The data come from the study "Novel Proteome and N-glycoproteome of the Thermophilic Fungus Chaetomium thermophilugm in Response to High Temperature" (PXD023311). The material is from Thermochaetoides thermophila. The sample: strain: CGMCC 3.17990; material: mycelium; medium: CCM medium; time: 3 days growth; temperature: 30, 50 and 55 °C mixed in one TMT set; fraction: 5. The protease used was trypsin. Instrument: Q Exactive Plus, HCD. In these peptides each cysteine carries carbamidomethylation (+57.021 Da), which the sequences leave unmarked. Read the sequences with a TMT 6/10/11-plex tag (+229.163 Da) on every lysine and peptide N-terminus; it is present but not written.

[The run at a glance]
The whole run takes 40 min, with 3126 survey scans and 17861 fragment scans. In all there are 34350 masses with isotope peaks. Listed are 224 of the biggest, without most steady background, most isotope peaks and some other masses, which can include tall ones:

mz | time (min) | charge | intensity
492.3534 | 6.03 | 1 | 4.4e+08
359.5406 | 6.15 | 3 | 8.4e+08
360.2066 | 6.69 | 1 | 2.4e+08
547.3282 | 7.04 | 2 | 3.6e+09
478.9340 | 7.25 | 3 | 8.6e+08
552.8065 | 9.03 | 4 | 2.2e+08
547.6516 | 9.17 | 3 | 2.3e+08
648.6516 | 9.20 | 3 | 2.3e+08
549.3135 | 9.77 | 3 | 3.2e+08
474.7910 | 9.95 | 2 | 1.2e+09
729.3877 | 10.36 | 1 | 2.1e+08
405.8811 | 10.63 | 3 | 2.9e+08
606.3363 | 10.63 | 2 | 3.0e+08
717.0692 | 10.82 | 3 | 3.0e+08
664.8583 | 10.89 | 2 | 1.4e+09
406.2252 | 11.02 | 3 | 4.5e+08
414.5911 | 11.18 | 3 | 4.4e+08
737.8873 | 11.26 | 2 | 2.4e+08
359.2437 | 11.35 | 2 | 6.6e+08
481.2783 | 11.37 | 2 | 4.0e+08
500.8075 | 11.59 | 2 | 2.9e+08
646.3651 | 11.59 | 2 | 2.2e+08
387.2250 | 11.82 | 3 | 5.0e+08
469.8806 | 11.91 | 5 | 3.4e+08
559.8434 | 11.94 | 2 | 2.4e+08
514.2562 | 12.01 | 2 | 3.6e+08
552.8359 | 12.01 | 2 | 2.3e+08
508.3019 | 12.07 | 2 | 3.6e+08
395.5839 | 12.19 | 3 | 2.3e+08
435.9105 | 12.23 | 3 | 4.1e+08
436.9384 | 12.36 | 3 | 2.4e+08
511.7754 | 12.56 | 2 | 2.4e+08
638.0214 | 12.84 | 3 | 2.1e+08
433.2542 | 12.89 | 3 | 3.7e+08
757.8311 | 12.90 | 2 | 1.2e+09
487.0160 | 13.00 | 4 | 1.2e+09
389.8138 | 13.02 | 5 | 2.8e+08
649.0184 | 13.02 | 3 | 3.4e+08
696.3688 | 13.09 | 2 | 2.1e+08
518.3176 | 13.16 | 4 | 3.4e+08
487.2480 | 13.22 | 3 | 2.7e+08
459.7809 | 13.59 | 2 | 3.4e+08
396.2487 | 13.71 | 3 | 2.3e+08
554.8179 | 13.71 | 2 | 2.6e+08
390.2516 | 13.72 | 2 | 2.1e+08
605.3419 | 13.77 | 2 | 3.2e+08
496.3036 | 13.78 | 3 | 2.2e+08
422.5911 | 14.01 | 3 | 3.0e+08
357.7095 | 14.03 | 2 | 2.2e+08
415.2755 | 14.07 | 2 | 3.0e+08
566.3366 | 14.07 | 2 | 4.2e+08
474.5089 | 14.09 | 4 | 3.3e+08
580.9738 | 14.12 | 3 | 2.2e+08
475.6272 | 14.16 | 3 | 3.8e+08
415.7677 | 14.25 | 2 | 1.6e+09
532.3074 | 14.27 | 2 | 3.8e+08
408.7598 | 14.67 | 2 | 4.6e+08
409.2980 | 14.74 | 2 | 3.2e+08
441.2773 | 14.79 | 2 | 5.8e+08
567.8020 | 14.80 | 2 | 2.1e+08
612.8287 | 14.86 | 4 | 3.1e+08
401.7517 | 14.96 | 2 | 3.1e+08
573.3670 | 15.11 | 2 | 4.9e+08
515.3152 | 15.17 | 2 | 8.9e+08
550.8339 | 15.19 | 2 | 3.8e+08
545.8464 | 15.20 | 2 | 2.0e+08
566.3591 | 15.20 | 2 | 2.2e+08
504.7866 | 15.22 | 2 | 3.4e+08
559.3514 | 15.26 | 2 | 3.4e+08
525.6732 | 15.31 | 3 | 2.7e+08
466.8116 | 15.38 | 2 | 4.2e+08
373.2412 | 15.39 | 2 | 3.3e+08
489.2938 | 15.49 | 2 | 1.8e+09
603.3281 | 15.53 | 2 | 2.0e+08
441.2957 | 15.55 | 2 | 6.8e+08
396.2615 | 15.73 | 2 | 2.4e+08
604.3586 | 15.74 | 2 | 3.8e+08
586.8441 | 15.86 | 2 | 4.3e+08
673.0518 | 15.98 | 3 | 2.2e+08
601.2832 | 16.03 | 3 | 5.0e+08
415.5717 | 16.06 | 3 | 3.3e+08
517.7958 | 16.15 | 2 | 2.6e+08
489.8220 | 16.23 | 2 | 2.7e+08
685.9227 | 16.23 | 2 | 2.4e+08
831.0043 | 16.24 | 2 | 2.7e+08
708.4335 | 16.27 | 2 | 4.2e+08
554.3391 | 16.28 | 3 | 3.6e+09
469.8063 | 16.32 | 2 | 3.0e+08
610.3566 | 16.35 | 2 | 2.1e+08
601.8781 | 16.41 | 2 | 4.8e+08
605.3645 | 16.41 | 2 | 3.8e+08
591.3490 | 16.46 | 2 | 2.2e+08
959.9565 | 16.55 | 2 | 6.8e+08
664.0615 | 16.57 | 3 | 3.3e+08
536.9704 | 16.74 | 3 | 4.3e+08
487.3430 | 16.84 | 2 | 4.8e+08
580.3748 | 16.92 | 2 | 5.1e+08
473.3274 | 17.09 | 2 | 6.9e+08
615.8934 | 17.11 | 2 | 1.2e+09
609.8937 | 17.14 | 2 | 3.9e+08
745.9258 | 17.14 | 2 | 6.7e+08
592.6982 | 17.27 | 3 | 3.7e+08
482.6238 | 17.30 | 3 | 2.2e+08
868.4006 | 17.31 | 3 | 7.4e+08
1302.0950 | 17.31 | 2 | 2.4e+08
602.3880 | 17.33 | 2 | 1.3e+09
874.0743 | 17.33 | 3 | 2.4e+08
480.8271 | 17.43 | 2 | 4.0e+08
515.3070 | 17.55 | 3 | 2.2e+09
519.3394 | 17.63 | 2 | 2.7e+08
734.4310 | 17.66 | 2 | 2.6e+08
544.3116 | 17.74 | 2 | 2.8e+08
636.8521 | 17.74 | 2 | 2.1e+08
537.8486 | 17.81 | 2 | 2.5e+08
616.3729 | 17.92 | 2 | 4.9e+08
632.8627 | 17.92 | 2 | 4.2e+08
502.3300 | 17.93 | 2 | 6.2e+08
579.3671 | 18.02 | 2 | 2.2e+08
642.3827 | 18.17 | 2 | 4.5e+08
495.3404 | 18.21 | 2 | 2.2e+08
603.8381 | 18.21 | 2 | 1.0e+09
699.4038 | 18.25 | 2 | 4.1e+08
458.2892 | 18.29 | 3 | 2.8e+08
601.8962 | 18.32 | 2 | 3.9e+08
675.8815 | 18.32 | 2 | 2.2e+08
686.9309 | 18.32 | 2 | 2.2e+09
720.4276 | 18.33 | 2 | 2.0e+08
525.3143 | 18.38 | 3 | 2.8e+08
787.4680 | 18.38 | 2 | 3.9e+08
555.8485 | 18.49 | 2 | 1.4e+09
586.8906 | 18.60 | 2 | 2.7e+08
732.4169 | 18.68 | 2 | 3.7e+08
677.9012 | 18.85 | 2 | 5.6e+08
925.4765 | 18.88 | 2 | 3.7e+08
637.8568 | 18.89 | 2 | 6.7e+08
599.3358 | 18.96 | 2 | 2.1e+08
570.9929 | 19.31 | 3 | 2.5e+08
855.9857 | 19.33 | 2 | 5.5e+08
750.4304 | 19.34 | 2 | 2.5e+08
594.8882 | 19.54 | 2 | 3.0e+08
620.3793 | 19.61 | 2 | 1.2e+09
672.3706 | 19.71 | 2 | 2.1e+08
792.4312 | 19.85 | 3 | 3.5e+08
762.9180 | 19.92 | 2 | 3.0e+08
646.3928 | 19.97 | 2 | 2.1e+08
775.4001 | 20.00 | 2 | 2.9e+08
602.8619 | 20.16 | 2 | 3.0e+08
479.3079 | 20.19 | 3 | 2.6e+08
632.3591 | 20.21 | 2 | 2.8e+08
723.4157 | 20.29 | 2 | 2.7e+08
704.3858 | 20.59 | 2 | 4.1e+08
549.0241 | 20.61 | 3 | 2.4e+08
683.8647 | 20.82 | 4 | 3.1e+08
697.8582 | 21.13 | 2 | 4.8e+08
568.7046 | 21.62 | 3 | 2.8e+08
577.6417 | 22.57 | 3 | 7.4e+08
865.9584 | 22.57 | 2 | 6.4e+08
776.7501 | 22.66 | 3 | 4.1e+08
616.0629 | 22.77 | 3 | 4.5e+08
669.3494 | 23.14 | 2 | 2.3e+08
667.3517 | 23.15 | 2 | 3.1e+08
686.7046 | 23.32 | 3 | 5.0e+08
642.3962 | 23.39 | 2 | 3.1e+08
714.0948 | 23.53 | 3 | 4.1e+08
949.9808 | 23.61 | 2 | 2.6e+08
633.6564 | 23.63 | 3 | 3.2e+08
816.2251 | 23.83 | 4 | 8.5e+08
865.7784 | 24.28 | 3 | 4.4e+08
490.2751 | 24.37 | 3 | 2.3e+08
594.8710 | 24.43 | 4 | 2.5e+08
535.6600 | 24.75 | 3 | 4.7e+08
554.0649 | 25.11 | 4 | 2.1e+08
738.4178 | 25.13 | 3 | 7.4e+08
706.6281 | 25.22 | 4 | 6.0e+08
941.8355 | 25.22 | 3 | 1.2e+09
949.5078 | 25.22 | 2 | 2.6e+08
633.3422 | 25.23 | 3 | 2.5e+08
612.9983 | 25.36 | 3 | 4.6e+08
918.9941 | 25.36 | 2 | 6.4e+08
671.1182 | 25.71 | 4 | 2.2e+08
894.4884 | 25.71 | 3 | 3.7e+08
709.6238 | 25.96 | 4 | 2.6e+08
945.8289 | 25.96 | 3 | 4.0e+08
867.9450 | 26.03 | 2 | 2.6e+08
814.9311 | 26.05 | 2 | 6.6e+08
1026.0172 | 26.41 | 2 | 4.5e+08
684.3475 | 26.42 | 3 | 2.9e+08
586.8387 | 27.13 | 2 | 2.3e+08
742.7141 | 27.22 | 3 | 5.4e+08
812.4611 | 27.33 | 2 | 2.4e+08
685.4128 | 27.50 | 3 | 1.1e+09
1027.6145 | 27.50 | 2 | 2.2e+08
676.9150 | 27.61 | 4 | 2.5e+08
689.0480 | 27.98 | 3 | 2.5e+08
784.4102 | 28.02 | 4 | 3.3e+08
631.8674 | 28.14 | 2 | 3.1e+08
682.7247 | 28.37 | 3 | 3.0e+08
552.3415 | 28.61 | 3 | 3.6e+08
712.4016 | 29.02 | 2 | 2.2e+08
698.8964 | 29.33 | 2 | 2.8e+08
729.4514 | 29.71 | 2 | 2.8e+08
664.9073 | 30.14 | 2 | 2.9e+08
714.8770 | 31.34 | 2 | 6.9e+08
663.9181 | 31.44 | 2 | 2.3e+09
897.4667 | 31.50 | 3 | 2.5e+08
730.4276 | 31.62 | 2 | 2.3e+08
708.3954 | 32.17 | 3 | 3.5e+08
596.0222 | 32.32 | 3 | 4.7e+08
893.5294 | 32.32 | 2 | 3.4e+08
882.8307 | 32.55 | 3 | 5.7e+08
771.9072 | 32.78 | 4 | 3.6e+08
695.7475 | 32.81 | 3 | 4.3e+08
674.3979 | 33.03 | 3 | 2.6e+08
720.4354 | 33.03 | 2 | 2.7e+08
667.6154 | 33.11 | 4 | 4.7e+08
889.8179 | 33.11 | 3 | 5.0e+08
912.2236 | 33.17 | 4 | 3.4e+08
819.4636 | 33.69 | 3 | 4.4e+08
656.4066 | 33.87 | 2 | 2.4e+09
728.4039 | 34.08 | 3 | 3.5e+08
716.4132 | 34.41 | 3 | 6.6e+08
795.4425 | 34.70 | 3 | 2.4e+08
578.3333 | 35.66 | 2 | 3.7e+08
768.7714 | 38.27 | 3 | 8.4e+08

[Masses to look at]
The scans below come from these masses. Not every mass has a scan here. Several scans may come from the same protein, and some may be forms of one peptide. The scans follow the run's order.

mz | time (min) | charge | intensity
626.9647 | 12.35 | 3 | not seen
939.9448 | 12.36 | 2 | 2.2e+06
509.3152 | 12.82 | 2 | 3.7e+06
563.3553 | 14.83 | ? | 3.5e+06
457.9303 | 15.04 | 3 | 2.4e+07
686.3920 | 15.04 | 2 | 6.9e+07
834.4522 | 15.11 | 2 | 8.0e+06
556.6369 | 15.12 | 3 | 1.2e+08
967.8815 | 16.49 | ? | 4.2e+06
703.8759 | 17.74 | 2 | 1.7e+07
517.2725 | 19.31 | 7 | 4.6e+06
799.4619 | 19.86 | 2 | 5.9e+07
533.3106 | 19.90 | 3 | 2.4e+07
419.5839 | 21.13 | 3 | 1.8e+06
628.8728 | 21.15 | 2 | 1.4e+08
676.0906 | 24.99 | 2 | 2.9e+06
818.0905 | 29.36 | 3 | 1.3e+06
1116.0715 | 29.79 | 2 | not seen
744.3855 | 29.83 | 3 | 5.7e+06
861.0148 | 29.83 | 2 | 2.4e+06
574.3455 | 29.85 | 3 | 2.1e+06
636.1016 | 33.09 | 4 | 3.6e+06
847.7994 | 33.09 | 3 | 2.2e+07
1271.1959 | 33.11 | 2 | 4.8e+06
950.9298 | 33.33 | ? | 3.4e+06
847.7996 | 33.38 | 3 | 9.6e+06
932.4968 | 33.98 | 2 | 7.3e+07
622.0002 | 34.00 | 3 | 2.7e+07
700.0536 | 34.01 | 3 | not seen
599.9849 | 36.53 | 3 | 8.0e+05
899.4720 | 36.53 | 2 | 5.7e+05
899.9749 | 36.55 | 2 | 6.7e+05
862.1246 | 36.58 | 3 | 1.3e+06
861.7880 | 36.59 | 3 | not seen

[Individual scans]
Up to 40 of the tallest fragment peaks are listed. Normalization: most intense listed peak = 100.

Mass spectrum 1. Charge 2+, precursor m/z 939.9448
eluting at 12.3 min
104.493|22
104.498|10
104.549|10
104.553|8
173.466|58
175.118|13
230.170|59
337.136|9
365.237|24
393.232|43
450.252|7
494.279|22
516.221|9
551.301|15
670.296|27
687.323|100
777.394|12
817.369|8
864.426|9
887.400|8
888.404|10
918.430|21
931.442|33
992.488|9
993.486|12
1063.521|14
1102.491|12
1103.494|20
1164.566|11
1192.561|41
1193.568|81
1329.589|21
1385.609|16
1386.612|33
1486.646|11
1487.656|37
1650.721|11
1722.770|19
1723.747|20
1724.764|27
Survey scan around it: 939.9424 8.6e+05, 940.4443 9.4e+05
Putative peptide: YTGPESQAEPGPCTR [confident]
Source protein: chitinase (CTHT_0037570, G0S7Z7, Chaetomium thermophilum)
Explained peaks: 175.118 is y1 | 687.323 is y6 | 887.400 is y8 | 1102.491 is y10 | 1385.609 is y13 | 1486.646 is y14 | 393.232 is b1 | 494.279 is b2 | 551.301 is b3 | 777.394 is b5 | 864.426 is b6 | 992.488 is b7 | 1063.521 is b8 | 1192.561 is b9 | 516.221 is y4-NH3 | 670.296 is y6-NH3 | 365.237 is a1 | 1164.566 is a9 | 230.170 is whole tag

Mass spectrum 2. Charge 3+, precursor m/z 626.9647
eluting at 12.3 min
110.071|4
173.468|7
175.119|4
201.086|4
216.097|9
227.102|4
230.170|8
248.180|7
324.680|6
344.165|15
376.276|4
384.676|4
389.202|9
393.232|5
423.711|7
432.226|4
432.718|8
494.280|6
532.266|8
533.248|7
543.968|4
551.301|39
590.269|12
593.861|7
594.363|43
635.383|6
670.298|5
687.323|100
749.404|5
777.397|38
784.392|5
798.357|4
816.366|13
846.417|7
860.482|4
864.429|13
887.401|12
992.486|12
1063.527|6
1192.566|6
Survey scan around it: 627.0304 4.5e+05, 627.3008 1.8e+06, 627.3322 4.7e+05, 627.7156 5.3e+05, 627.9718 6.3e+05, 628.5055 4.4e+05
The same neutral mass as scan 1, at another charge and at about the same time. Recurring here: that scan's b5, b6, b7, b8, b9, y1, y6 and y8.
Putative peptide: YTGPESQAEPGPCTR [confident]
Source protein: chitinase (CTHT_0037570, G0S7Z7, Chaetomium thermophilum)
Explained peaks: 175.119 is y1 | 533.248 is y4 | 590.269 is y5 | 687.323 is y6 | 344.165 is y6++ | 816.366 is y7 | 887.401 is y8 | 393.232 is b1 | 494.280 is b2 | 551.301 is b3 | 777.397 is b5 | 864.429 is b6 | 992.486 is b7 | 1063.527 is b8 | 1192.566 is b9 | 670.298 is y6-NH3 | 798.357 is y7-H2O | 846.417 is b6-H2O | 749.404 is a5 | 201.086 is int AE | 216.097 is int SQ | 227.102 is int PE | 230.170 is whole tag

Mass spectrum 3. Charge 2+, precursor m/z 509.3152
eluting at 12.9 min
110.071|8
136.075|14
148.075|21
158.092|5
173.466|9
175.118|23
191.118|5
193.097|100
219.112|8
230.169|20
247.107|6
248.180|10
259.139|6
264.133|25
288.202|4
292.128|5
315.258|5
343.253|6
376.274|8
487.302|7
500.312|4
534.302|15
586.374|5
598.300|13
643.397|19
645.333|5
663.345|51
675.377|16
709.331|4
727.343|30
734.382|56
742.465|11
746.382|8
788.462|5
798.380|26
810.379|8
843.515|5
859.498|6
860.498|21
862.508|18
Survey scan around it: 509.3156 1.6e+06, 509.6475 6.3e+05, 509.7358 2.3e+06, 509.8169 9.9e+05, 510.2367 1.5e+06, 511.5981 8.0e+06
Putative peptide: ITAAGVTR [confident]
Source protein: Sorting nexin MVP1 (CTHT_0072190, G0SFU7, Chaetomium thermophilum)
Explained peaks: 175.118 is y1 | 675.377 is y7 | 343.253 is b1 | 586.374 is b4 | 643.397 is b5 | 742.465 is b6 | 843.515 is b7 | 158.092 is y1-NH3 | 259.139 is y2-NH3 | 315.258 is a1 | 500.312 is precursor-H2O++ | 230.169 is whole tag

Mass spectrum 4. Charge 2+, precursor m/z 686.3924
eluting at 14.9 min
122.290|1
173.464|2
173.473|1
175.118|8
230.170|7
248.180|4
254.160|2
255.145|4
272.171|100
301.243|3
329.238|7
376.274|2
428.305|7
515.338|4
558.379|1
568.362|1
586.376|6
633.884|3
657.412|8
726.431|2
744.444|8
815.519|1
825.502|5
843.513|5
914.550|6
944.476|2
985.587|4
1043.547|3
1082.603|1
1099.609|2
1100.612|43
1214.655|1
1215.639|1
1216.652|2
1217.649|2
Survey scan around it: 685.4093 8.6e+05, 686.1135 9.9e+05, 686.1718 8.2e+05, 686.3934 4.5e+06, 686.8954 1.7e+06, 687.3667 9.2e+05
Putative peptide: VVSAASVAADPR [confident]
Source protein: Kynureninase (BNA5, G0S6V5, Chaetomium thermophilum)
Explained peaks: 175.118 is y1 | 272.171 is y2 | 944.476 is y10 | 1043.547 is y11 | 329.238 is b1 | 428.305 is b2 | 515.338 is b3 | 586.376 is b4 | 657.412 is b5 | 744.444 is b6 | 843.513 is b7 | 914.550 is b8 | 985.587 is b9 | 1100.612 is b10 | 254.160 is y2-H2O | 255.145 is y2-NH3 | 568.362 is b4-H2O | 726.431 is b6-H2O | 825.502 is b7-H2O | 1082.603 is b10-H2O | 301.243 is a1 | 558.379 is a4 | 815.519 is a7 | 230.170 is whole tag

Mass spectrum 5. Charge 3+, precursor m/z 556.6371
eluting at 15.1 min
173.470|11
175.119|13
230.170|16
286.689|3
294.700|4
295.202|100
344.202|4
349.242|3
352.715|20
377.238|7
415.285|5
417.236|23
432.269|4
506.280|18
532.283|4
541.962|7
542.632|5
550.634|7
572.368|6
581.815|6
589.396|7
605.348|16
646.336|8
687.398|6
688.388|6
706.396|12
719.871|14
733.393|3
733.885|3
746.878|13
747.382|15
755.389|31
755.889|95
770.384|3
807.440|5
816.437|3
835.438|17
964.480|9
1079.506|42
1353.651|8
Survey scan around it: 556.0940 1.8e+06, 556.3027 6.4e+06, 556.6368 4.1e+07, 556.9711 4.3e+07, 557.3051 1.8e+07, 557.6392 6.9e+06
Putative peptide: FEVTEEDGKR [confident]
Source protein: Branched-chain amino acid aminotransferase-like protein (CTHT_0055720, G0SC31, Chaetomium thermophilum)
Explained peaks: 175.119 is y1 | 589.396 is y3 | 295.202 is y3++ | 352.715 is y4++ | 417.236 is y5++ | 532.283 is y7++ | 581.815 is y8++ | 646.336 is y9++ | 377.238 is b1 | 506.280 is b2 | 605.348 is b3 | 706.396 is b4 | 835.438 is b5 | 964.480 is b6 | 1079.506 is b7 | 572.368 is y3-NH3 | 286.689 is y3-NH3++ | 687.398 is y4-NH3 | 344.202 is y4-NH3++ | 816.437 is y5-NH3 | 688.388 is b4-H2O | 349.242 is a1 | 807.440 is a5 | 550.634 is precursor-H2O+++ | 415.285 is int GK | 230.170 is whole tag

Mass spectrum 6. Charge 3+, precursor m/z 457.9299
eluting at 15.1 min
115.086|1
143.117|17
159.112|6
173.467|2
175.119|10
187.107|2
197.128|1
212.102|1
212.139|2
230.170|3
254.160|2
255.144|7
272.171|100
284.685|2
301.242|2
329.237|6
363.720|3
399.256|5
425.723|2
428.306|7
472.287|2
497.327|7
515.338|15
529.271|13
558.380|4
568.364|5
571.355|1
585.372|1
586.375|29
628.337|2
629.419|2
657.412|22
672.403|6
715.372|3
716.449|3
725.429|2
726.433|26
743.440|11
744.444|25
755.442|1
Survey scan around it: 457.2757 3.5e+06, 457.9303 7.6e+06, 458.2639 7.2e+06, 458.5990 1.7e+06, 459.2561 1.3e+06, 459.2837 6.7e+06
The same neutral mass as scan 4, in a different charge state and at about the same time. Recurring here: scan 4's b1, b2, b3, b4, b5, b6, y1 and y2.
Putative peptide: VVSAASVAADPR [confident]
Source protein: Kynureninase (BNA5, G0S6V5, Chaetomium thermophilum)
Explained peaks: 175.119 is y1 | 272.171 is y2 | 529.271 is y5 | 628.337 is y6 | 715.372 is y7 | 329.237 is b1 | 428.306 is b2 | 515.338 is b3 | 586.375 is b4 | 657.412 is b5 | 744.444 is b6 | 254.160 is y2-H2O | 255.144 is y2-NH3 | 497.327 is b3-H2O | 568.364 is b4-H2O | 726.433 is b6-H2O | 301.242 is a1 | 558.380 is a4 | 629.419 is a5 | 716.449 is a6 | 159.112 is int VS-CO | 187.107 is int VS | 230.170 is whole tag

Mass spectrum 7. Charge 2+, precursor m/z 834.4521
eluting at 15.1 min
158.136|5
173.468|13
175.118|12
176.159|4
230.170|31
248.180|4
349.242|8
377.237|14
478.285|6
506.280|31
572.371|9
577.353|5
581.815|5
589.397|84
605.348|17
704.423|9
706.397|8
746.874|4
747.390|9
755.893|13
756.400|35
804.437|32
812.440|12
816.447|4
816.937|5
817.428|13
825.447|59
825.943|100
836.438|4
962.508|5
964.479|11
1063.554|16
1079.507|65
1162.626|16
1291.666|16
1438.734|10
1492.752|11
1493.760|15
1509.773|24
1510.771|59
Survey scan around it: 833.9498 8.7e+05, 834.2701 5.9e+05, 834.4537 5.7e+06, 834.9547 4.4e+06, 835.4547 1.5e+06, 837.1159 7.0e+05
Same neutral mass as scan 5, at another charge and at about the same time. Recurring here: that scan's b2, b3, b4, b6, b7, y1, y3 and y8++.
Putative peptide: FEVTEEDGKR [confident]
Source protein: Branched-chain amino acid aminotransferase-like protein (CTHT_0055720, G0SC31, Chaetomium thermophilum)
Explained peaks: 175.118 is y1 | 589.397 is y3 | 704.423 is y4 | 962.508 is y6 | 1063.554 is y7 | 1162.626 is y8 | 581.815 is y8++ | 1291.666 is y9 | 377.237 is b1 | 506.280 is b2 | 605.348 is b3 | 706.397 is b4 | 964.479 is b6 | 1079.507 is b7 | 747.390 is b9++ | 572.371 is y3-NH3 | 817.428 is b5-H2O | 349.242 is a1 | 478.285 is a2 | 577.353 is a3 | 825.447 is precursor-H2O++ | 825.943 is precursor-NH3++ | 230.170 is whole tag

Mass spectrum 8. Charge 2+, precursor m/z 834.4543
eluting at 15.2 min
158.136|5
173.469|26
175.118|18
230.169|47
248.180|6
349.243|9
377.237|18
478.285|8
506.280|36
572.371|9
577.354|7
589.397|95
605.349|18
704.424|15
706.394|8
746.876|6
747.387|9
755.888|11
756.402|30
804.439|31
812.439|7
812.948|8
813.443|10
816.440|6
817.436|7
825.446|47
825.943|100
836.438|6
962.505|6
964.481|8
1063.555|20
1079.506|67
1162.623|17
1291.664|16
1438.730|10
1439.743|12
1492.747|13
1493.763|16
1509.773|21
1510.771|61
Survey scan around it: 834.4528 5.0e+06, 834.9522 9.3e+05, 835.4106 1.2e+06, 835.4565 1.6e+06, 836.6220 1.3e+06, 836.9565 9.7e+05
Same precursor as scan 7 and at about the same time. Shared peaks include that scan's b7, y1, y3, y4, y6, y7, y8 and y9.
Putative peptide: FEVTEEDGKR [confident]
Source protein: Branched-chain amino acid aminotransferase-like protein (CTHT_0055720, G0SC31, Chaetomium thermophilum)
Explained peaks: 175.118 is y1 | 589.397 is y3 | 704.424 is y4 | 962.505 is y6 | 1063.555 is y7 | 1162.623 is y8 | 1291.664 is y9 | 377.237 is b1 | 506.280 is b2 | 605.349 is b3 | 706.394 is b4 | 964.481 is b6 | 1079.506 is b7 | 572.371 is y3-NH3 | 816.440 is y5-NH3 | 349.243 is a1 | 478.285 is a2 | 577.354 is a3 | 825.446 is precursor-H2O++ | 825.943 is precursor-NH3++ | 230.169 is whole tag

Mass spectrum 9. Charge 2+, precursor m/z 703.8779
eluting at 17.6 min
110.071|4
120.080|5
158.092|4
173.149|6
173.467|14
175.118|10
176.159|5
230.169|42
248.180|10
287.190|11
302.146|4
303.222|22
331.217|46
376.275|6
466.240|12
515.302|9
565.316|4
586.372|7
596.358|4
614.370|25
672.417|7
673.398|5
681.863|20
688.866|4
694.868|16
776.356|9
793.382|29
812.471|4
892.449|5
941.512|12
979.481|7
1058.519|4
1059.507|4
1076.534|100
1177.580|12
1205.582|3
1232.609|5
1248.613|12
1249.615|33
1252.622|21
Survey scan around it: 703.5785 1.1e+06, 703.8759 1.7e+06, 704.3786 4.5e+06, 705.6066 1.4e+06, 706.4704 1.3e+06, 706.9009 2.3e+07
Putative peptide: TPSVPTEFSGR [confident]
Source protein: Peptide hydrolase (CTHT_0000910, G0RYX4, Chaetomium thermophilum)
Explained peaks: 175.118 is y1 | 466.240 is y4 | 793.382 is y7 | 892.449 is y8 | 979.481 is y9 | 1076.534 is y10 | 331.217 is b1 | 515.302 is b3 | 614.370 is b4 | 812.471 is b6 | 941.512 is b7 | 158.092 is y1-NH3 | 302.146 is y3-NH3 | 776.356 is y7-NH3 | 1058.519 is y10-H2O | 1059.507 is y10-NH3 | 596.358 is b4-H2O | 303.222 is a1 | 586.372 is a4 | 694.868 is precursor-H2O++ | 120.080 is imm. F | 230.169 is whole tag

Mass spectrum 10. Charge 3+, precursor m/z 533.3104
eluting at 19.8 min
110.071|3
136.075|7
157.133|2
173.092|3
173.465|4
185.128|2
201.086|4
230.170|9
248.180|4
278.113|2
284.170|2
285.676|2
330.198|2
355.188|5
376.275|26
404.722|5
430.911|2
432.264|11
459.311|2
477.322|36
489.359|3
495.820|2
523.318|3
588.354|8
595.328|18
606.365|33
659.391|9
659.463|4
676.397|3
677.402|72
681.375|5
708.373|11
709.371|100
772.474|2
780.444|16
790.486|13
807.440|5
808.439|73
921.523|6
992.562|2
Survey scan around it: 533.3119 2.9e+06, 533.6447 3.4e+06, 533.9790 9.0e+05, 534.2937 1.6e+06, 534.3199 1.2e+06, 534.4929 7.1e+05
Putative peptide: TTYNVIAETK [confident]
Source protein: Peptide hydrolase (CTHT_0000910, G0RYX4, Chaetomium thermophilum)
Explained peaks: 376.275 is y1 | 477.322 is y2 | 606.365 is y3 | 677.402 is y4 | 790.486 is y5 | 432.264 is b2 | 595.328 is b3 | 709.371 is b4 | 808.439 is b5 | 921.523 is b6 | 992.562 is b7 | 459.311 is y2-H2O | 588.354 is y3-H2O | 659.391 is y4-H2O | 330.198 is y4-H2O++ | 772.474 is y5-H2O | 681.375 is a4 | 780.444 is a5 | 157.133 is int IA-CO | 173.092 is int AE-CO | 185.128 is int IA | 201.086 is int AE | 278.113 is int YN | 136.075 is imm. Y | 230.170 is whole tag

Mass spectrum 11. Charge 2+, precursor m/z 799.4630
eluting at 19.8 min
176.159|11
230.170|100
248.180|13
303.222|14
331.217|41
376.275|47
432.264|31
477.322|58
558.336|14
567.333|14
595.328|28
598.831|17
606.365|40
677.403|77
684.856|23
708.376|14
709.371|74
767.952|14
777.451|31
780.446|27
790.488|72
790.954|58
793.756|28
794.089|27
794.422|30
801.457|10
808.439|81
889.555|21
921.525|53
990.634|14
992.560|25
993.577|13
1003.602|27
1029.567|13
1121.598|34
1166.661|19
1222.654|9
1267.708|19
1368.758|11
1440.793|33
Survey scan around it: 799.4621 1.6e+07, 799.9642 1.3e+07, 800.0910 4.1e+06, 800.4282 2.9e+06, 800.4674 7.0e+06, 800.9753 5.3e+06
The same neutral mass as scan 10, at another charge and at about the same time. The peaks in common include scan 10's b5, b6, b7, y1, y2, y3, y4 and y5.
Putative peptide: TTYNVIAETK [confident]
Source protein: Peptide hydrolase (CTHT_0000910, G0RYX4, Chaetomium thermophilum)
Explained peaks: 376.275 is y1 | 477.322 is y2 | 606.365 is y3 | 677.403 is y4 | 790.488 is y5 | 889.555 is y6 | 1003.602 is y7 | 1166.661 is y8 | 1267.708 is y9 | 331.217 is b1 | 432.264 is b2 | 595.328 is b3 | 709.371 is b4 | 808.439 is b5 | 921.525 is b6 | 992.560 is b7 | 1121.598 is b8 | 1222.654 is b9 | 303.222 is a1 | 567.333 is a3 | 780.446 is a5 | 790.954 is precursor-NH3++ | 230.170 is whole tag

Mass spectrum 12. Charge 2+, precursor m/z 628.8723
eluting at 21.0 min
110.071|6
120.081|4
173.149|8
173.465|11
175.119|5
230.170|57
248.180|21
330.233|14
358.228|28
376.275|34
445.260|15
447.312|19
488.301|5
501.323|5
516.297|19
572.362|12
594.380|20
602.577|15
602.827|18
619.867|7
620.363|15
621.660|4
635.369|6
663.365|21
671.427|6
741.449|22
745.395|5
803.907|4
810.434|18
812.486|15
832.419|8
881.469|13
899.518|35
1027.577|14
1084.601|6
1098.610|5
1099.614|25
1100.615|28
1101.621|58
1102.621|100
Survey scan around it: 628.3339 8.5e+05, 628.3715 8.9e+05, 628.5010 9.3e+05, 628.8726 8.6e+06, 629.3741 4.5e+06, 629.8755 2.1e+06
Putative peptide: QSAFFAK [confident]
Source protein: Oligopeptide transporter protein (CTHT_0074600, G0SI59, Chaetomium thermophilum)
Explained peaks: 376.275 is y1 | 447.312 is y2 | 594.380 is y3 | 741.449 is y4 | 812.486 is y5 | 899.518 is y6 | 358.228 is b1 | 445.260 is b2 | 516.297 is b3 | 663.365 is b4 | 810.434 is b5 | 881.469 is b6 | 330.233 is a1 | 488.301 is a3 | 635.369 is a4 | 619.867 is precursor-H2O++ | 620.363 is precursor-NH3++ | 120.081 is imm. F | 230.170 is whole tag

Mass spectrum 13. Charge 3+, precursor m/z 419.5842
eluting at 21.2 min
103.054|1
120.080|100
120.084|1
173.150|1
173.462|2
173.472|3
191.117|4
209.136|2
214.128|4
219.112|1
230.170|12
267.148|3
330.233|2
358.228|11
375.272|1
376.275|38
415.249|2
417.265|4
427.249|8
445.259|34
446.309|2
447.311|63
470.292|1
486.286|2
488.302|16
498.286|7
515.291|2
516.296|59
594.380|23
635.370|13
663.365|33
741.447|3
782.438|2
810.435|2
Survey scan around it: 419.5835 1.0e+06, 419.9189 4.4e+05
Same neutral mass as scan 12, in a different charge state and at about the same time. The peaks in common include scan 12's b2, b3, b4, b5, y1, y2, y3 and y4.
Putative peptide: QSAFFAK [confident]
Source protein: Oligopeptide transporter protein (CTHT_0074600, G0SI59, Chaetomium thermophilum)
Explained peaks: 376.275 is y1 | 447.311 is y2 | 594.380 is y3 | 741.447 is y4 | 358.228 is b1 | 445.259 is b2 | 516.296 is b3 | 663.365 is b4 | 810.435 is b5 | 427.249 is b2-H2O | 498.286 is b3-H2O | 330.233 is a1 | 417.265 is a2 | 488.302 is a3 | 635.370 is a4 | 782.438 is a5 | 191.117 is int AF-CO | 219.112 is int AF | 120.080 is imm. F | 230.170 is whole tag

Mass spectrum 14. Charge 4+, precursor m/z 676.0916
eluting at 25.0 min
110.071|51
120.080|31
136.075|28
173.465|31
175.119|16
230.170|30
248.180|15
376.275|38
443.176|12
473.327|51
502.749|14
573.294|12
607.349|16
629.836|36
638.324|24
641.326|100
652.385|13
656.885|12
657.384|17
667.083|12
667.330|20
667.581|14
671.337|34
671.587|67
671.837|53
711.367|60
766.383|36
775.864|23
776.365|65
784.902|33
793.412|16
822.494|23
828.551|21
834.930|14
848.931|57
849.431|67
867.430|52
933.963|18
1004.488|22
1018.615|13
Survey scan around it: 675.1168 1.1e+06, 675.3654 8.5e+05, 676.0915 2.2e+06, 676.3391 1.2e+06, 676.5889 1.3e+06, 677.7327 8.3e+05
Putative peptide: ECIRDELIYFQHTQYNVSR as its M+1 isotope [confident]
Source protein: Sorting nexin MVP1 (CTHT_0072190, G0SFU7, Chaetomium thermophilum)
Explained peaks: 175.119 is y1 | 638.324 is y5 | 766.383 is y6 | 867.430 is y7 | 1004.488 is y8 | 502.749 is y8++ | 834.930 is y13++ | 573.294 is b7++ | 629.836 is b8++ | 711.367 is b9++ | 784.902 is b10++ | 848.931 is b11++ | 671.337 is precursor-H2O++++ | 671.587 is precursor-NH3++++ | 110.071 is imm. H | 120.080 is imm. F | 136.075 is imm. Y | 230.170 is whole tag | 671.837 is precursor-NH3++++ 13C | 849.431 is b11++ 13C

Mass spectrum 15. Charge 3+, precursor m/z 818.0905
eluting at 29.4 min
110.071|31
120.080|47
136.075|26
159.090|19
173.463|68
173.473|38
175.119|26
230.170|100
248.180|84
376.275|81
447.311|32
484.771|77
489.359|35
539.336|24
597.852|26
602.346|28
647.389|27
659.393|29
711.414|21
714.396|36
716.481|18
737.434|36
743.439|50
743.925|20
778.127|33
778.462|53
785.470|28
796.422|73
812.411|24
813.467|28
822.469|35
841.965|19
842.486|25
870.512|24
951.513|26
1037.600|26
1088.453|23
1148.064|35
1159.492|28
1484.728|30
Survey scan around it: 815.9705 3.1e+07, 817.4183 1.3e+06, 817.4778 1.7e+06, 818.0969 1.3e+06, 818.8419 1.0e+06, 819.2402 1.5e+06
Putative peptide: EIARPGDILVAGFNFGCGSSR [probable]
Source protein: Homoaconitase, mitochondrial (CTHT_0069590, G0SHD0, Chaetomium thermophilum)
Explained peaks: 175.119 is y1 | 1088.453 is y10 | 1159.492 is y11 | 1484.728 is y14 | 484.771 is b7++ | 597.852 is b9++ | 647.389 is b10++ | 711.414 is b12++ | 841.965 is b14++ | 951.513 is b7-NH3 | 812.411 is precursor-NH3+++ | 120.080 is imm. F | 230.170 is whole tag

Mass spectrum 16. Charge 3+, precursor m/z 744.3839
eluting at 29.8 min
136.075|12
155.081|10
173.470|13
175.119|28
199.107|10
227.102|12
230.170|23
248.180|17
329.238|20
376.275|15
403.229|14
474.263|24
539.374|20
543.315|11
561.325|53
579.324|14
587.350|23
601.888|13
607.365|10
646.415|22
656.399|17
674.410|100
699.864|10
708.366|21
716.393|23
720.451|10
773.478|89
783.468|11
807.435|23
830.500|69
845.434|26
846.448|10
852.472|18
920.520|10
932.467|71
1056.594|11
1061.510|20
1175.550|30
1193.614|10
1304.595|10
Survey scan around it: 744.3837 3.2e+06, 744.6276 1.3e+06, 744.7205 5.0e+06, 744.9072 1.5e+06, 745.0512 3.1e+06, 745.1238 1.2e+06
Putative peptide: IMSIVGPENESEELALDR [confident]
Source protein: Sorting nexin MVP1 (CTHT_0072190, G0SFU7, Chaetomium thermophilum)
Explained peaks: 175.119 is y1 | 403.229 is y3 | 474.263 is y4 | 587.350 is y5 | 716.393 is y6 | 845.434 is y7 | 932.467 is y8 | 1061.510 is y9 | 1175.550 is y10 | 1304.595 is y11 | 561.325 is b3 | 674.410 is b4 | 773.478 is b5 | 830.500 is b6 | 1056.594 is b8 | 543.315 is b3-H2O | 656.399 is b4-H2O | 646.415 is a4 | 155.081 is int GP | 199.107 is int PE-CO | 227.102 is int PE | 230.170 is whole tag

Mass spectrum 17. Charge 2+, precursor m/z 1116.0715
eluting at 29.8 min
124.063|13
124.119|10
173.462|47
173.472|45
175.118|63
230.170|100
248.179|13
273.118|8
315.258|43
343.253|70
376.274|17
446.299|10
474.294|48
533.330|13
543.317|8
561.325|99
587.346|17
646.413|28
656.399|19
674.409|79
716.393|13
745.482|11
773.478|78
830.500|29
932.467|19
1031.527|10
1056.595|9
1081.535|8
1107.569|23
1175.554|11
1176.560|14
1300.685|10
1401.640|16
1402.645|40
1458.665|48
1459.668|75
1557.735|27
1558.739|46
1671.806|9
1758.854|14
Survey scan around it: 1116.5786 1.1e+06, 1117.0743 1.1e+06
The same neutral mass as scan 16, at another charge and at about the same time. The peaks in common include that scan's b5, b6, b8, y1, y5, y6, y8 and y10.
Putative peptide: IMSIVGPENESEELALDR [confident]
Source protein: Sorting nexin MVP1 (CTHT_0072190, G0SFU7, Chaetomium thermophilum)
Explained peaks: 175.118 is y1 | 587.346 is y5 | 716.393 is y6 | 932.467 is y8 | 1175.554 is y10 | 1401.640 is y12 | 1458.665 is y13 | 1557.735 is y14 | 343.253 is b1 | 474.294 is b2 | 561.325 is b3 | 674.409 is b4 | 773.478 is b5 | 830.500 is b6 | 1056.595 is b8 | 273.118 is y2-NH3 | 543.317 is b3-H2O | 656.399 is b4-H2O | 315.258 is a1 | 446.299 is a2 | 533.330 is a3 | 646.413 is a4 | 745.482 is a5 | 1107.569 is precursor-NH3++ | 230.170 is whole tag | 1176.560 is y10 13C | 1459.668 is y13 13C | 1558.739 is y14 13C

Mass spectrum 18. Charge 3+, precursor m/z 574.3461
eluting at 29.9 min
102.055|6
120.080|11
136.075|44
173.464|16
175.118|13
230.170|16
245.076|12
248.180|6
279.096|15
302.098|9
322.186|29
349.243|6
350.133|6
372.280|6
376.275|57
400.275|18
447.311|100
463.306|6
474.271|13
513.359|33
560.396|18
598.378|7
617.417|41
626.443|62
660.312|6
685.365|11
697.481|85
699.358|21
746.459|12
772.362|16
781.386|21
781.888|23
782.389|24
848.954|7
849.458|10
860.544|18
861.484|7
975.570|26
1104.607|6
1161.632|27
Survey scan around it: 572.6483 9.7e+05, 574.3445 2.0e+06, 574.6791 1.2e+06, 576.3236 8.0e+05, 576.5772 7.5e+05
Putative peptide: GLILAYDEGLAK [confident]
Source protein: Ubiquinol-cytochrome c chaperone domain-containing protein (CTHT_0025120, G0S5Q7, Chaetomium thermophilum)
Explained peaks: 376.275 is y1 | 447.311 is y2 | 560.396 is y3 | 617.417 is y4 | 746.459 is y5 | 861.484 is y6 | 400.275 is b2 | 513.359 is b3 | 626.443 is b4 | 697.481 is b5 | 860.544 is b6 | 975.570 is b7 | 1104.607 is b8 | 1161.632 is b9 | 372.280 is a2 | 245.076 is int DE | 279.096 is int YD | 302.098 is int DEG | 350.133 is int AYD | 102.055 is imm. E | 136.075 is imm. Y | 230.170 is whole tag

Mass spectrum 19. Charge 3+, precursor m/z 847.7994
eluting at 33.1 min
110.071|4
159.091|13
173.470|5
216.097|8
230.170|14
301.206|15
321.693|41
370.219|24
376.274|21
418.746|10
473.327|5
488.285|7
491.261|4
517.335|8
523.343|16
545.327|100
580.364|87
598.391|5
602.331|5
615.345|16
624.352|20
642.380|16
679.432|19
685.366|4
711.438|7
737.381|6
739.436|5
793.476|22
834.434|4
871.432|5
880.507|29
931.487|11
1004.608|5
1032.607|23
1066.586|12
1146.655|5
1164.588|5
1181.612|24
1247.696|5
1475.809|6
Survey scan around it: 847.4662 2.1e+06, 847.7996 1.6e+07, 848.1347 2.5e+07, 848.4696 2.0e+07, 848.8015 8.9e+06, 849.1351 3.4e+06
Putative peptide: APFPPPPVNTIDWSNVGFK [confident]
Source protein: Branched-chain amino acid aminotransferase-like protein (CTHT_0055720, G0SC31, Chaetomium thermophilum)
Explained peaks: 376.274 is y1 | 523.343 is y2 | 580.364 is y3 | 679.432 is y4 | 793.476 is y5 | 880.507 is y6 | 1066.586 is y7 | 1181.612 is y8 | 301.206 is b1 | 545.327 is b3 | 642.380 is b4 | 739.436 is b5 | 1032.607 is b8 | 1146.655 is b9 | 1247.696 is b10 | 1475.809 is b12 | 1164.588 is y8-NH3 | 517.335 is a3 | 711.438 is a5 | 1004.608 is a8 | 216.097 is int NT | 488.285 is int PPPPV | 602.331 is int PPPPVN | 159.091 is imm. W | 230.170 is whole tag

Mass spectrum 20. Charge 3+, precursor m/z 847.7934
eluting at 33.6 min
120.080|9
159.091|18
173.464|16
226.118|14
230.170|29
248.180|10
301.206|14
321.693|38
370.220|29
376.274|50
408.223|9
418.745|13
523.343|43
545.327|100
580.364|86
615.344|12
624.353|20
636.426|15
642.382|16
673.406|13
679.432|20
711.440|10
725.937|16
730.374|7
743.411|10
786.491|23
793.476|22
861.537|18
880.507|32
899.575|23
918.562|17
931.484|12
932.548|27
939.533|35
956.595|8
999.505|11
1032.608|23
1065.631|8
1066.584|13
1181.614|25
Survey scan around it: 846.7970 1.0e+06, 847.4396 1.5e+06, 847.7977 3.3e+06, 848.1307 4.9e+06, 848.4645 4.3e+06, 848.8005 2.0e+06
The same precursor as scan 19. The peaks in common include scan 19's y1, y2, y3, y4, y5, y6, y7 and y8.
Putative peptide: APFPPPPVNTIDWSNVGFK [probable]
Source protein: Branched-chain amino acid aminotransferase-like protein (CTHT_0055720, G0SC31, Chaetomium thermophilum)
Explained peaks: 376.274 is y1 | 523.343 is y2 | 580.364 is y3 | 679.432 is y4 | 793.476 is y5 | 880.507 is y6 | 1066.584 is y7 | 1181.614 is y8 | 301.206 is b1 | 545.327 is b3 | 642.382 is b4 | 1032.608 is b8 | 408.223 is int PPVN | 120.080 is imm. F | 159.091 is imm. W | 230.170 is whole tag

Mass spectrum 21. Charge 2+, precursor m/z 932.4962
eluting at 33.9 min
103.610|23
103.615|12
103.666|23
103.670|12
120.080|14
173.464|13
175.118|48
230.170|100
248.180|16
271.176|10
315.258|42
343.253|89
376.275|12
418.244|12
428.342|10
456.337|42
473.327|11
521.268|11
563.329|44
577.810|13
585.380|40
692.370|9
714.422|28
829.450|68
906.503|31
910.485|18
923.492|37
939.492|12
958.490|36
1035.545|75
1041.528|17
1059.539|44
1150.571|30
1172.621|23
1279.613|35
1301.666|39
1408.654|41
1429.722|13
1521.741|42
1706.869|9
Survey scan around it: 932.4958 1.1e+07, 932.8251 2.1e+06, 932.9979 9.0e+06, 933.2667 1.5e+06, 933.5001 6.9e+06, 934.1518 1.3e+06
Putative peptide: LLEEDETLEQFLR [confident]
Source protein: Fimbrin (CTHT_0045270, G0S9B9, Chaetomium thermophilum)
Explained peaks: 175.118 is y1 | 563.329 is y4 | 692.370 is y5 | 906.503 is y7 | 1035.545 is y8 | 1150.571 is y9 | 1279.613 is y10 | 1408.654 is y11 | 1521.741 is y12 | 343.253 is b1 | 456.337 is b2 | 585.380 is b3 | 714.422 is b4 | 829.450 is b5 | 958.490 is b6 | 1059.539 is b7 | 1172.621 is b8 | 1301.666 is b9 | 1429.722 is b10 | 271.176 is y2-NH3 | 418.244 is y3-NH3 | 1041.528 is b7-H2O | 315.258 is a1 | 428.342 is a2 | 923.492 is precursor-H2O++ | 120.080 is imm. F | 230.170 is whole tag

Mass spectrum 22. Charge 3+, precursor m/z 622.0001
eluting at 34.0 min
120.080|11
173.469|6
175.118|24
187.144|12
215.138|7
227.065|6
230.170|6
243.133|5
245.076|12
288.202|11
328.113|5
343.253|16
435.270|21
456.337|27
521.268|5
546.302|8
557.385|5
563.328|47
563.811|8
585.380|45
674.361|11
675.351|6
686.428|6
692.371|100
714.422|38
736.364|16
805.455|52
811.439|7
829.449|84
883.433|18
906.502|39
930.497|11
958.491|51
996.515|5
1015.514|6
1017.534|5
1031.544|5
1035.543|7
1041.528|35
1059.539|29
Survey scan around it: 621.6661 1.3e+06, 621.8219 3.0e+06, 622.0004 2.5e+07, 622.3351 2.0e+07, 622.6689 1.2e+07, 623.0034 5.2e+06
The same neutral mass as scan 21, at another charge and at about the same time. Recurring here: that scan's b5, b6, b7, y1, y4, y5, y7 and y8.
Putative peptide: LLEEDETLEQFLR [confident]
Source protein: Fimbrin (CTHT_0045270, G0S9B9, Chaetomium thermophilum)
Explained peaks: 175.118 is y1 | 288.202 is y2 | 435.270 is y3 | 563.328 is y4 | 692.371 is y5 | 805.455 is y6 | 906.502 is y7 | 1035.543 is y8 | 343.253 is b1 | 456.337 is b2 | 585.380 is b3 | 714.422 is b4 | 829.449 is b5 | 958.491 is b6 | 1059.539 is b7 | 546.302 is y4-NH3 | 674.361 is y5-H2O | 675.351 is y5-NH3 | 1017.534 is y8-H2O | 811.439 is b5-H2O | 1041.528 is b7-H2O | 557.385 is a3 | 686.428 is a4 | 930.497 is a6 | 1031.544 is a7 | 187.144 is int TL-CO | 215.138 is int TL | 227.065 is int ED-H2O | 243.133 is int LE | 245.076 is int ED | 120.080 is imm. F | 230.170 is whole tag

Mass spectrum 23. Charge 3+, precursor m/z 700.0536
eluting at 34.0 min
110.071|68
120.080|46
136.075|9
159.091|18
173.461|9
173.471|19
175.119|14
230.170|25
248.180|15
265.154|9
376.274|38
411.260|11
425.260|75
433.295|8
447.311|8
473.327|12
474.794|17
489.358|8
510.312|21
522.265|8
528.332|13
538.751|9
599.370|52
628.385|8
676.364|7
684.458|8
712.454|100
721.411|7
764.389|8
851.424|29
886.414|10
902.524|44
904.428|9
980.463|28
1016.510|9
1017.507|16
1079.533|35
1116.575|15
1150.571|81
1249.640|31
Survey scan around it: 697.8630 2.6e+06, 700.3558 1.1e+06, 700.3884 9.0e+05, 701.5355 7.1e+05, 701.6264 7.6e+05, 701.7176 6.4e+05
Putative peptide: VQAAIHVAVESLEFAER [confident]
Source protein: Uncharacterized protein (CTHT_0050290, G0SCU9, Chaetomium thermophilum)
Explained peaks: 175.119 is y1 | 522.265 is y4 | 764.389 is y6 | 851.424 is y7 | 980.463 is y8 | 1079.533 is y9 | 1150.571 is y10 | 1249.640 is y11 | 528.332 is b3 | 599.370 is b4 | 712.454 is b5 | 425.260 is b6++ | 474.794 is b7++ | 510.312 is b8++ | 684.458 is a5 | 110.071 is imm. H | 120.080 is imm. F | 230.170 is whole tag

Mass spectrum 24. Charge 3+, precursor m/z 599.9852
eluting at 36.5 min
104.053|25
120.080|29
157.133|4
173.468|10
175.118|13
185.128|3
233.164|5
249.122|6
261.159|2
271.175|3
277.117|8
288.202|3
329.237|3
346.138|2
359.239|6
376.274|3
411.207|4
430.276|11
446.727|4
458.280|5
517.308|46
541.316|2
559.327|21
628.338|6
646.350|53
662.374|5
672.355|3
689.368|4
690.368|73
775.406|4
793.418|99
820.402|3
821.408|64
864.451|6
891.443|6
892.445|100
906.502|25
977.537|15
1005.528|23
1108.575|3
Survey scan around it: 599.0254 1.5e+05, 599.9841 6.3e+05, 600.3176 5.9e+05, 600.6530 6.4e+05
Putative peptide: VETMMAIFESAALR [confident]
Source protein: Putative F-box protein (CTHT_0061580, G0SFC7, Chaetomium thermophilum)
Explained peaks: 175.118 is y1 | 288.202 is y2 | 359.239 is y3 | 430.276 is y4 | 517.308 is y5 | 646.350 is y6 | 793.418 is y7 | 906.502 is y8 | 977.537 is y9 | 1108.575 is y10 | 329.237 is b1 | 458.280 is b2 | 559.327 is b3 | 690.368 is b4 | 821.408 is b5 | 892.445 is b6 | 1005.528 is b7 | 271.175 is y2-NH3 | 628.338 is y6-H2O | 775.406 is y7-H2O | 541.316 is b3-H2O | 672.355 is b4-H2O | 662.374 is a4 | 864.451 is a6 | 157.133 is int AI-CO | 185.128 is int AI | 233.164 is int IF-CO | 249.122 is int FE-CO | 261.159 is int IF | 277.117 is int FE | 104.053 is imm. M | 120.080 is imm. F

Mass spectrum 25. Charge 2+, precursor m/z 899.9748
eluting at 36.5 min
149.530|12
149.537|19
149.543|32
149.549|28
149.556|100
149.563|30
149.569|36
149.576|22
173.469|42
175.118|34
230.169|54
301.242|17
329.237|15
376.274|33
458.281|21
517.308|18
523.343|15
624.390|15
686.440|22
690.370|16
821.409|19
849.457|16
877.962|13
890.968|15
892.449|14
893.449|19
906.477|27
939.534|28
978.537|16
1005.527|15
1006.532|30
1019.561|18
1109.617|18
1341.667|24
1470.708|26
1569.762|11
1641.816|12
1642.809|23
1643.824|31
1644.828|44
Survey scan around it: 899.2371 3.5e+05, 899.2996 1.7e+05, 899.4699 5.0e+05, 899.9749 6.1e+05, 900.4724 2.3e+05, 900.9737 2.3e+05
Putative peptide: VETMMAIFESAALR as its M+1 isotope [confident]
Source protein: Putative F-box protein (CTHT_0061580, G0SFC7, Chaetomium thermophilum)
Explained peaks: 175.118 is y1 | 517.308 is y5 | 329.237 is b1 | 458.281 is b2 | 690.370 is b4 | 821.409 is b5 | 892.449 is b6 | 1005.527 is b7 | 301.242 is a1 | 890.968 is precursor-NH3++ | 230.169 is whole tag | 893.449 is b6 13C | 1006.532 is b7 13C

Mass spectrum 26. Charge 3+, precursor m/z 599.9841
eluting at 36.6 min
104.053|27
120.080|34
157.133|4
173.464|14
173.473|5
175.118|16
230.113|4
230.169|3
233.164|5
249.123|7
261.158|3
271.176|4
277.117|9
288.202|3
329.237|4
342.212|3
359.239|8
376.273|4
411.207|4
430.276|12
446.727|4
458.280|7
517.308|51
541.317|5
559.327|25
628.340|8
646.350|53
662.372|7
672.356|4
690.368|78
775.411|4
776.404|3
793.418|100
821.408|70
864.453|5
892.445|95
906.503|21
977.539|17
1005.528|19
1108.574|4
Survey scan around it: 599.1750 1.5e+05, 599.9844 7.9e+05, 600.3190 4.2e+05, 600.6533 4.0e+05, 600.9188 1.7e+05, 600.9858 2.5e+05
Same precursor as scan 24 and at about the same time. The peaks in common include scan 24's y3, y4, y5, y6, y7, y8, y9 and y10.
Putative peptide: VETMMAIFESAALR [confident]
Source protein: Putative F-box protein (CTHT_0061580, G0SFC7, Chaetomium thermophilum)
Explained peaks: 175.118 is y1 | 288.202 is y2 | 359.239 is y3 | 430.276 is y4 | 517.308 is y5 | 646.350 is y6 | 793.418 is y7 | 906.503 is y8 | 977.539 is y9 | 1108.574 is y10 | 329.237 is b1 | 458.280 is b2 | 559.327 is b3 | 690.368 is b4 | 821.408 is b5 | 892.445 is b6 | 1005.528 is b7 | 271.176 is y2-NH3 | 342.212 is y3-NH3 | 628.340 is y6-H2O | 775.411 is y7-H2O | 541.317 is b3-H2O | 672.356 is b4-H2O | 662.372 is a4 | 864.453 is a6 | 230.113 is int SAA | 233.164 is int IF-CO | 249.123 is int FE-CO | 261.158 is int IF | 277.117 is int FE | 104.053 is imm. M | 120.080 is imm. F | 230.169 is whole tag

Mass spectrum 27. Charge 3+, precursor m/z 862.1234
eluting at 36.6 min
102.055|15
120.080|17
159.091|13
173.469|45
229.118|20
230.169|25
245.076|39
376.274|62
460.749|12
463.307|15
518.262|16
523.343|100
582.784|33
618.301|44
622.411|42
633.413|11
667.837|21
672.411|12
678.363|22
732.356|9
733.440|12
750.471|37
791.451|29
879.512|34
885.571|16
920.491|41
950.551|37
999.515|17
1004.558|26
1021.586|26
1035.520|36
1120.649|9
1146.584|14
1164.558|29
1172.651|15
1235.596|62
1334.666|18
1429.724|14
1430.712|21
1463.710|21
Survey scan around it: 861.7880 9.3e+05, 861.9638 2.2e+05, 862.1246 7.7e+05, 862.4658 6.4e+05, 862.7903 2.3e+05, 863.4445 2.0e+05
Putative peptide: YLGDLEDEAVEVAAEQVFK as its M+1 isotope [confident]
Source protein: Ubiquinol-cytochrome c chaperone domain-containing protein (CTHT_0025120, G0S5Q7, Chaetomium thermophilum)
Explained peaks: 376.274 is y1 | 523.343 is y2 | 622.411 is y3 | 750.471 is y4 | 879.512 is y5 | 950.551 is y6 | 1021.586 is y7 | 1120.649 is y8 | 678.363 is b4 | 791.451 is b5 | 920.491 is b6 | 1035.520 is b7 | 1164.558 is b8 | 1235.596 is b9 | 1334.666 is b10 | 1463.710 is b11 | 733.440 is y4-NH3 | 1004.558 is y7-NH3 | 229.118 is int DL | 245.076 is int ED | 102.055 is imm. E | 120.080 is imm. F | 230.169 is whole tag

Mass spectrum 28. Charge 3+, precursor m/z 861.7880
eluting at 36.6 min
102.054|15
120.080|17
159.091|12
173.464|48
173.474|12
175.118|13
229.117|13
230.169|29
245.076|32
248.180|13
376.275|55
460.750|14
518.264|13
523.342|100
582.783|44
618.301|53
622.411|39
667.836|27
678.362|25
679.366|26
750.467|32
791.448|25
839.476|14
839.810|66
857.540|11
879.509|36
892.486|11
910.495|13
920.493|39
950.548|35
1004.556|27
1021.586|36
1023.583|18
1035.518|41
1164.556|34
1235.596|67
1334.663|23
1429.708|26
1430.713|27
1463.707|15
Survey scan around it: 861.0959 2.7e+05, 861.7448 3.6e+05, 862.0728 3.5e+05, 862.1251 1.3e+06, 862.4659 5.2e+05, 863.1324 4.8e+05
Putative peptide: YLGDLEDEAVEVAAEQVFK [confident]
Source protein: Ubiquinol-cytochrome c chaperone domain-containing protein (CTHT_0025120, G0S5Q7, Chaetomium thermophilum)
Explained peaks: 376.275 is y1 | 523.342 is y2 | 622.411 is y3 | 750.467 is y4 | 879.509 is y5 | 950.548 is y6 | 1021.586 is y7 | 678.362 is b4 | 791.448 is b5 | 920.493 is b6 | 1035.518 is b7 | 1164.556 is b8 | 1235.596 is b9 | 1334.663 is b10 | 1463.707 is b11 | 1004.556 is y7-NH3 | 229.117 is int DL | 245.076 is int ED | 102.054 is imm. E | 120.080 is imm. F | 230.169 is whole tag

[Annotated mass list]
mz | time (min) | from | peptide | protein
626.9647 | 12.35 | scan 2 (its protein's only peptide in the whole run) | YTGPESQAEPGPCTR | chitinase (G0S7Z7) (rests on one peptide)
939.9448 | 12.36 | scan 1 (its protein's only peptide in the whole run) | YTGPESQAEPGPCTR | chitinase (G0S7Z7) (rests on one peptide)
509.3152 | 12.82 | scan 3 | ITAAGVTR | Sorting nexin MVP1 (G0SFU7)
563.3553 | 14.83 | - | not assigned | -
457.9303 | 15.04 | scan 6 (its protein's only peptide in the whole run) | VVSAASVAADPR | BNA5 (rests on one peptide)
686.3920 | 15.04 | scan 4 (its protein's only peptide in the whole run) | VVSAASVAADPR | BNA5 (rests on one peptide)
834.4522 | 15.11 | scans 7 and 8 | FEVTEEDGKR | Branched-chain amino acid aminotransferase-like protein (G0SC31)
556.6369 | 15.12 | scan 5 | FEVTEEDGKR | Branched-chain amino acid aminotransferase-like protein (G0SC31)
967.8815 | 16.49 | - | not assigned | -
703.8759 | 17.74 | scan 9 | TPSVPTEFSGR | Peptide hydrolase (G0RYX4)
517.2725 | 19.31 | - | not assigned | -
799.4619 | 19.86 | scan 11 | TTYNVIAETK | Peptide hydrolase (G0RYX4)
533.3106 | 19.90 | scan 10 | TTYNVIAETK | Peptide hydrolase (G0RYX4)
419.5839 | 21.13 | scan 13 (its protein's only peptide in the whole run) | QSAFFAK | Oligopeptide transporter protein (G0SI59) (rests on one peptide)
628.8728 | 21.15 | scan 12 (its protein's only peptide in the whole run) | QSAFFAK | Oligopeptide transporter protein (G0SI59) (rests on one peptide)
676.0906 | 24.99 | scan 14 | ECIRDELIYFQHTQYNVSR as its M+1 isotope | Sorting nexin MVP1 (G0SFU7)
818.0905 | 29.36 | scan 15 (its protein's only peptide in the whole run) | EIARPGDILVAGFNFGCGSSR | Homoaconitase, mitochondrial (G0SHD0) (rests on one peptide)
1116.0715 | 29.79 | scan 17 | IMSIVGPENESEELALDR | Sorting nexin MVP1 (G0SFU7)
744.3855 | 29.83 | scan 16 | IMSIVGPENESEELALDR | Sorting nexin MVP1 (G0SFU7)
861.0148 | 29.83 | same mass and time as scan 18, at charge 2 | GLILAYDEGLAK | Ubiquinol-cytochrome c chaperone domain-containing protein (G0S5Q7)
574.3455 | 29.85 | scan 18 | GLILAYDEGLAK | Ubiquinol-cytochrome c chaperone domain-containing protein (G0S5Q7)
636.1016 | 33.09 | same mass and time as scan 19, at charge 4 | APFPPPPVNTIDWSNVGFK | Branched-chain amino acid aminotransferase-like protein (G0SC31)
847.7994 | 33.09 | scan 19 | APFPPPPVNTIDWSNVGFK | Branched-chain amino acid aminotransferase-like protein (G0SC31)
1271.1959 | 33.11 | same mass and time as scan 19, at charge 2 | APFPPPPVNTIDWSNVGFK | Branched-chain amino acid aminotransferase-like protein (G0SC31)
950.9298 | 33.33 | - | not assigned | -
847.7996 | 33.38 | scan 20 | APFPPPPVNTIDWSNVGFK | Branched-chain amino acid aminotransferase-like protein (G0SC31)
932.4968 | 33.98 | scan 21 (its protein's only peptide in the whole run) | LLEEDETLEQFLR | Fimbrin (G0S9B9) (rests on one peptide)
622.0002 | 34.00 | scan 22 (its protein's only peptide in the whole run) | LLEEDETLEQFLR | Fimbrin (G0S9B9) (rests on one peptide)
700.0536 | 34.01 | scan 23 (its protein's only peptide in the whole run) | VQAAIHVAVESLEFAER | Uncharacterized protein (G0SCU9) (rests on one peptide)
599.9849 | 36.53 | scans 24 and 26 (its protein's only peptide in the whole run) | VETMMAIFESAALR | Putative F-box protein (G0SFC7) (rests on one peptide)
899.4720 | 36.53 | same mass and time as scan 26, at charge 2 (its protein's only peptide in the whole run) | VETMMAIFESAALR | Putative F-box protein (G0SFC7) (rests on one peptide)
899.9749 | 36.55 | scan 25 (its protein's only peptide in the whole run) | VETMMAIFESAALR as its M+1 isotope | Putative F-box protein (G0SFC7) (rests on one peptide)
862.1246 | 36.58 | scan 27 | YLGDLEDEAVEVAAEQVFK as its M+1 isotope | Ubiquinol-cytochrome c chaperone domain-containing protein (G0S5Q7)
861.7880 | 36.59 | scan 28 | YLGDLEDEAVEVAAEQVFK | Ubiquinol-cytochrome c chaperone domain-containing protein (G0S5Q7)

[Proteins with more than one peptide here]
- Scans 3, 14, 16 and 17: 3 peptides of Sorting nexin MVP1 (CTHT_0072190, G0SFU7, Chaetomium thermophilum). These scans cover residues 96-103, 118-135 and 671-689 of its 723 residues.
- Scans 5, 7, 8, 19 and 20: 2 peptides of Branched-chain amino acid aminotransferase-like protein (CTHT_0055720, G0SC31, Chaetomium thermophilum). These scans cover residues 2-20 and 366-375 of its 384 residues.
- Scans 9, 10 and 11: 2 peptides of Peptide hydrolase (CTHT_0000910, G0RYX4, Chaetomium thermophilum). These scans cover residues 235-244 and 377-387 of its 509 residues.
- Scans 18, 27 and 28: 2 peptides of Ubiquinol-cytochrome c chaperone domain-containing protein (CTHT_0025120, G0S5Q7, Chaetomium thermophilum). These scans cover residues 222-233 and 271-289 of its 330 residues.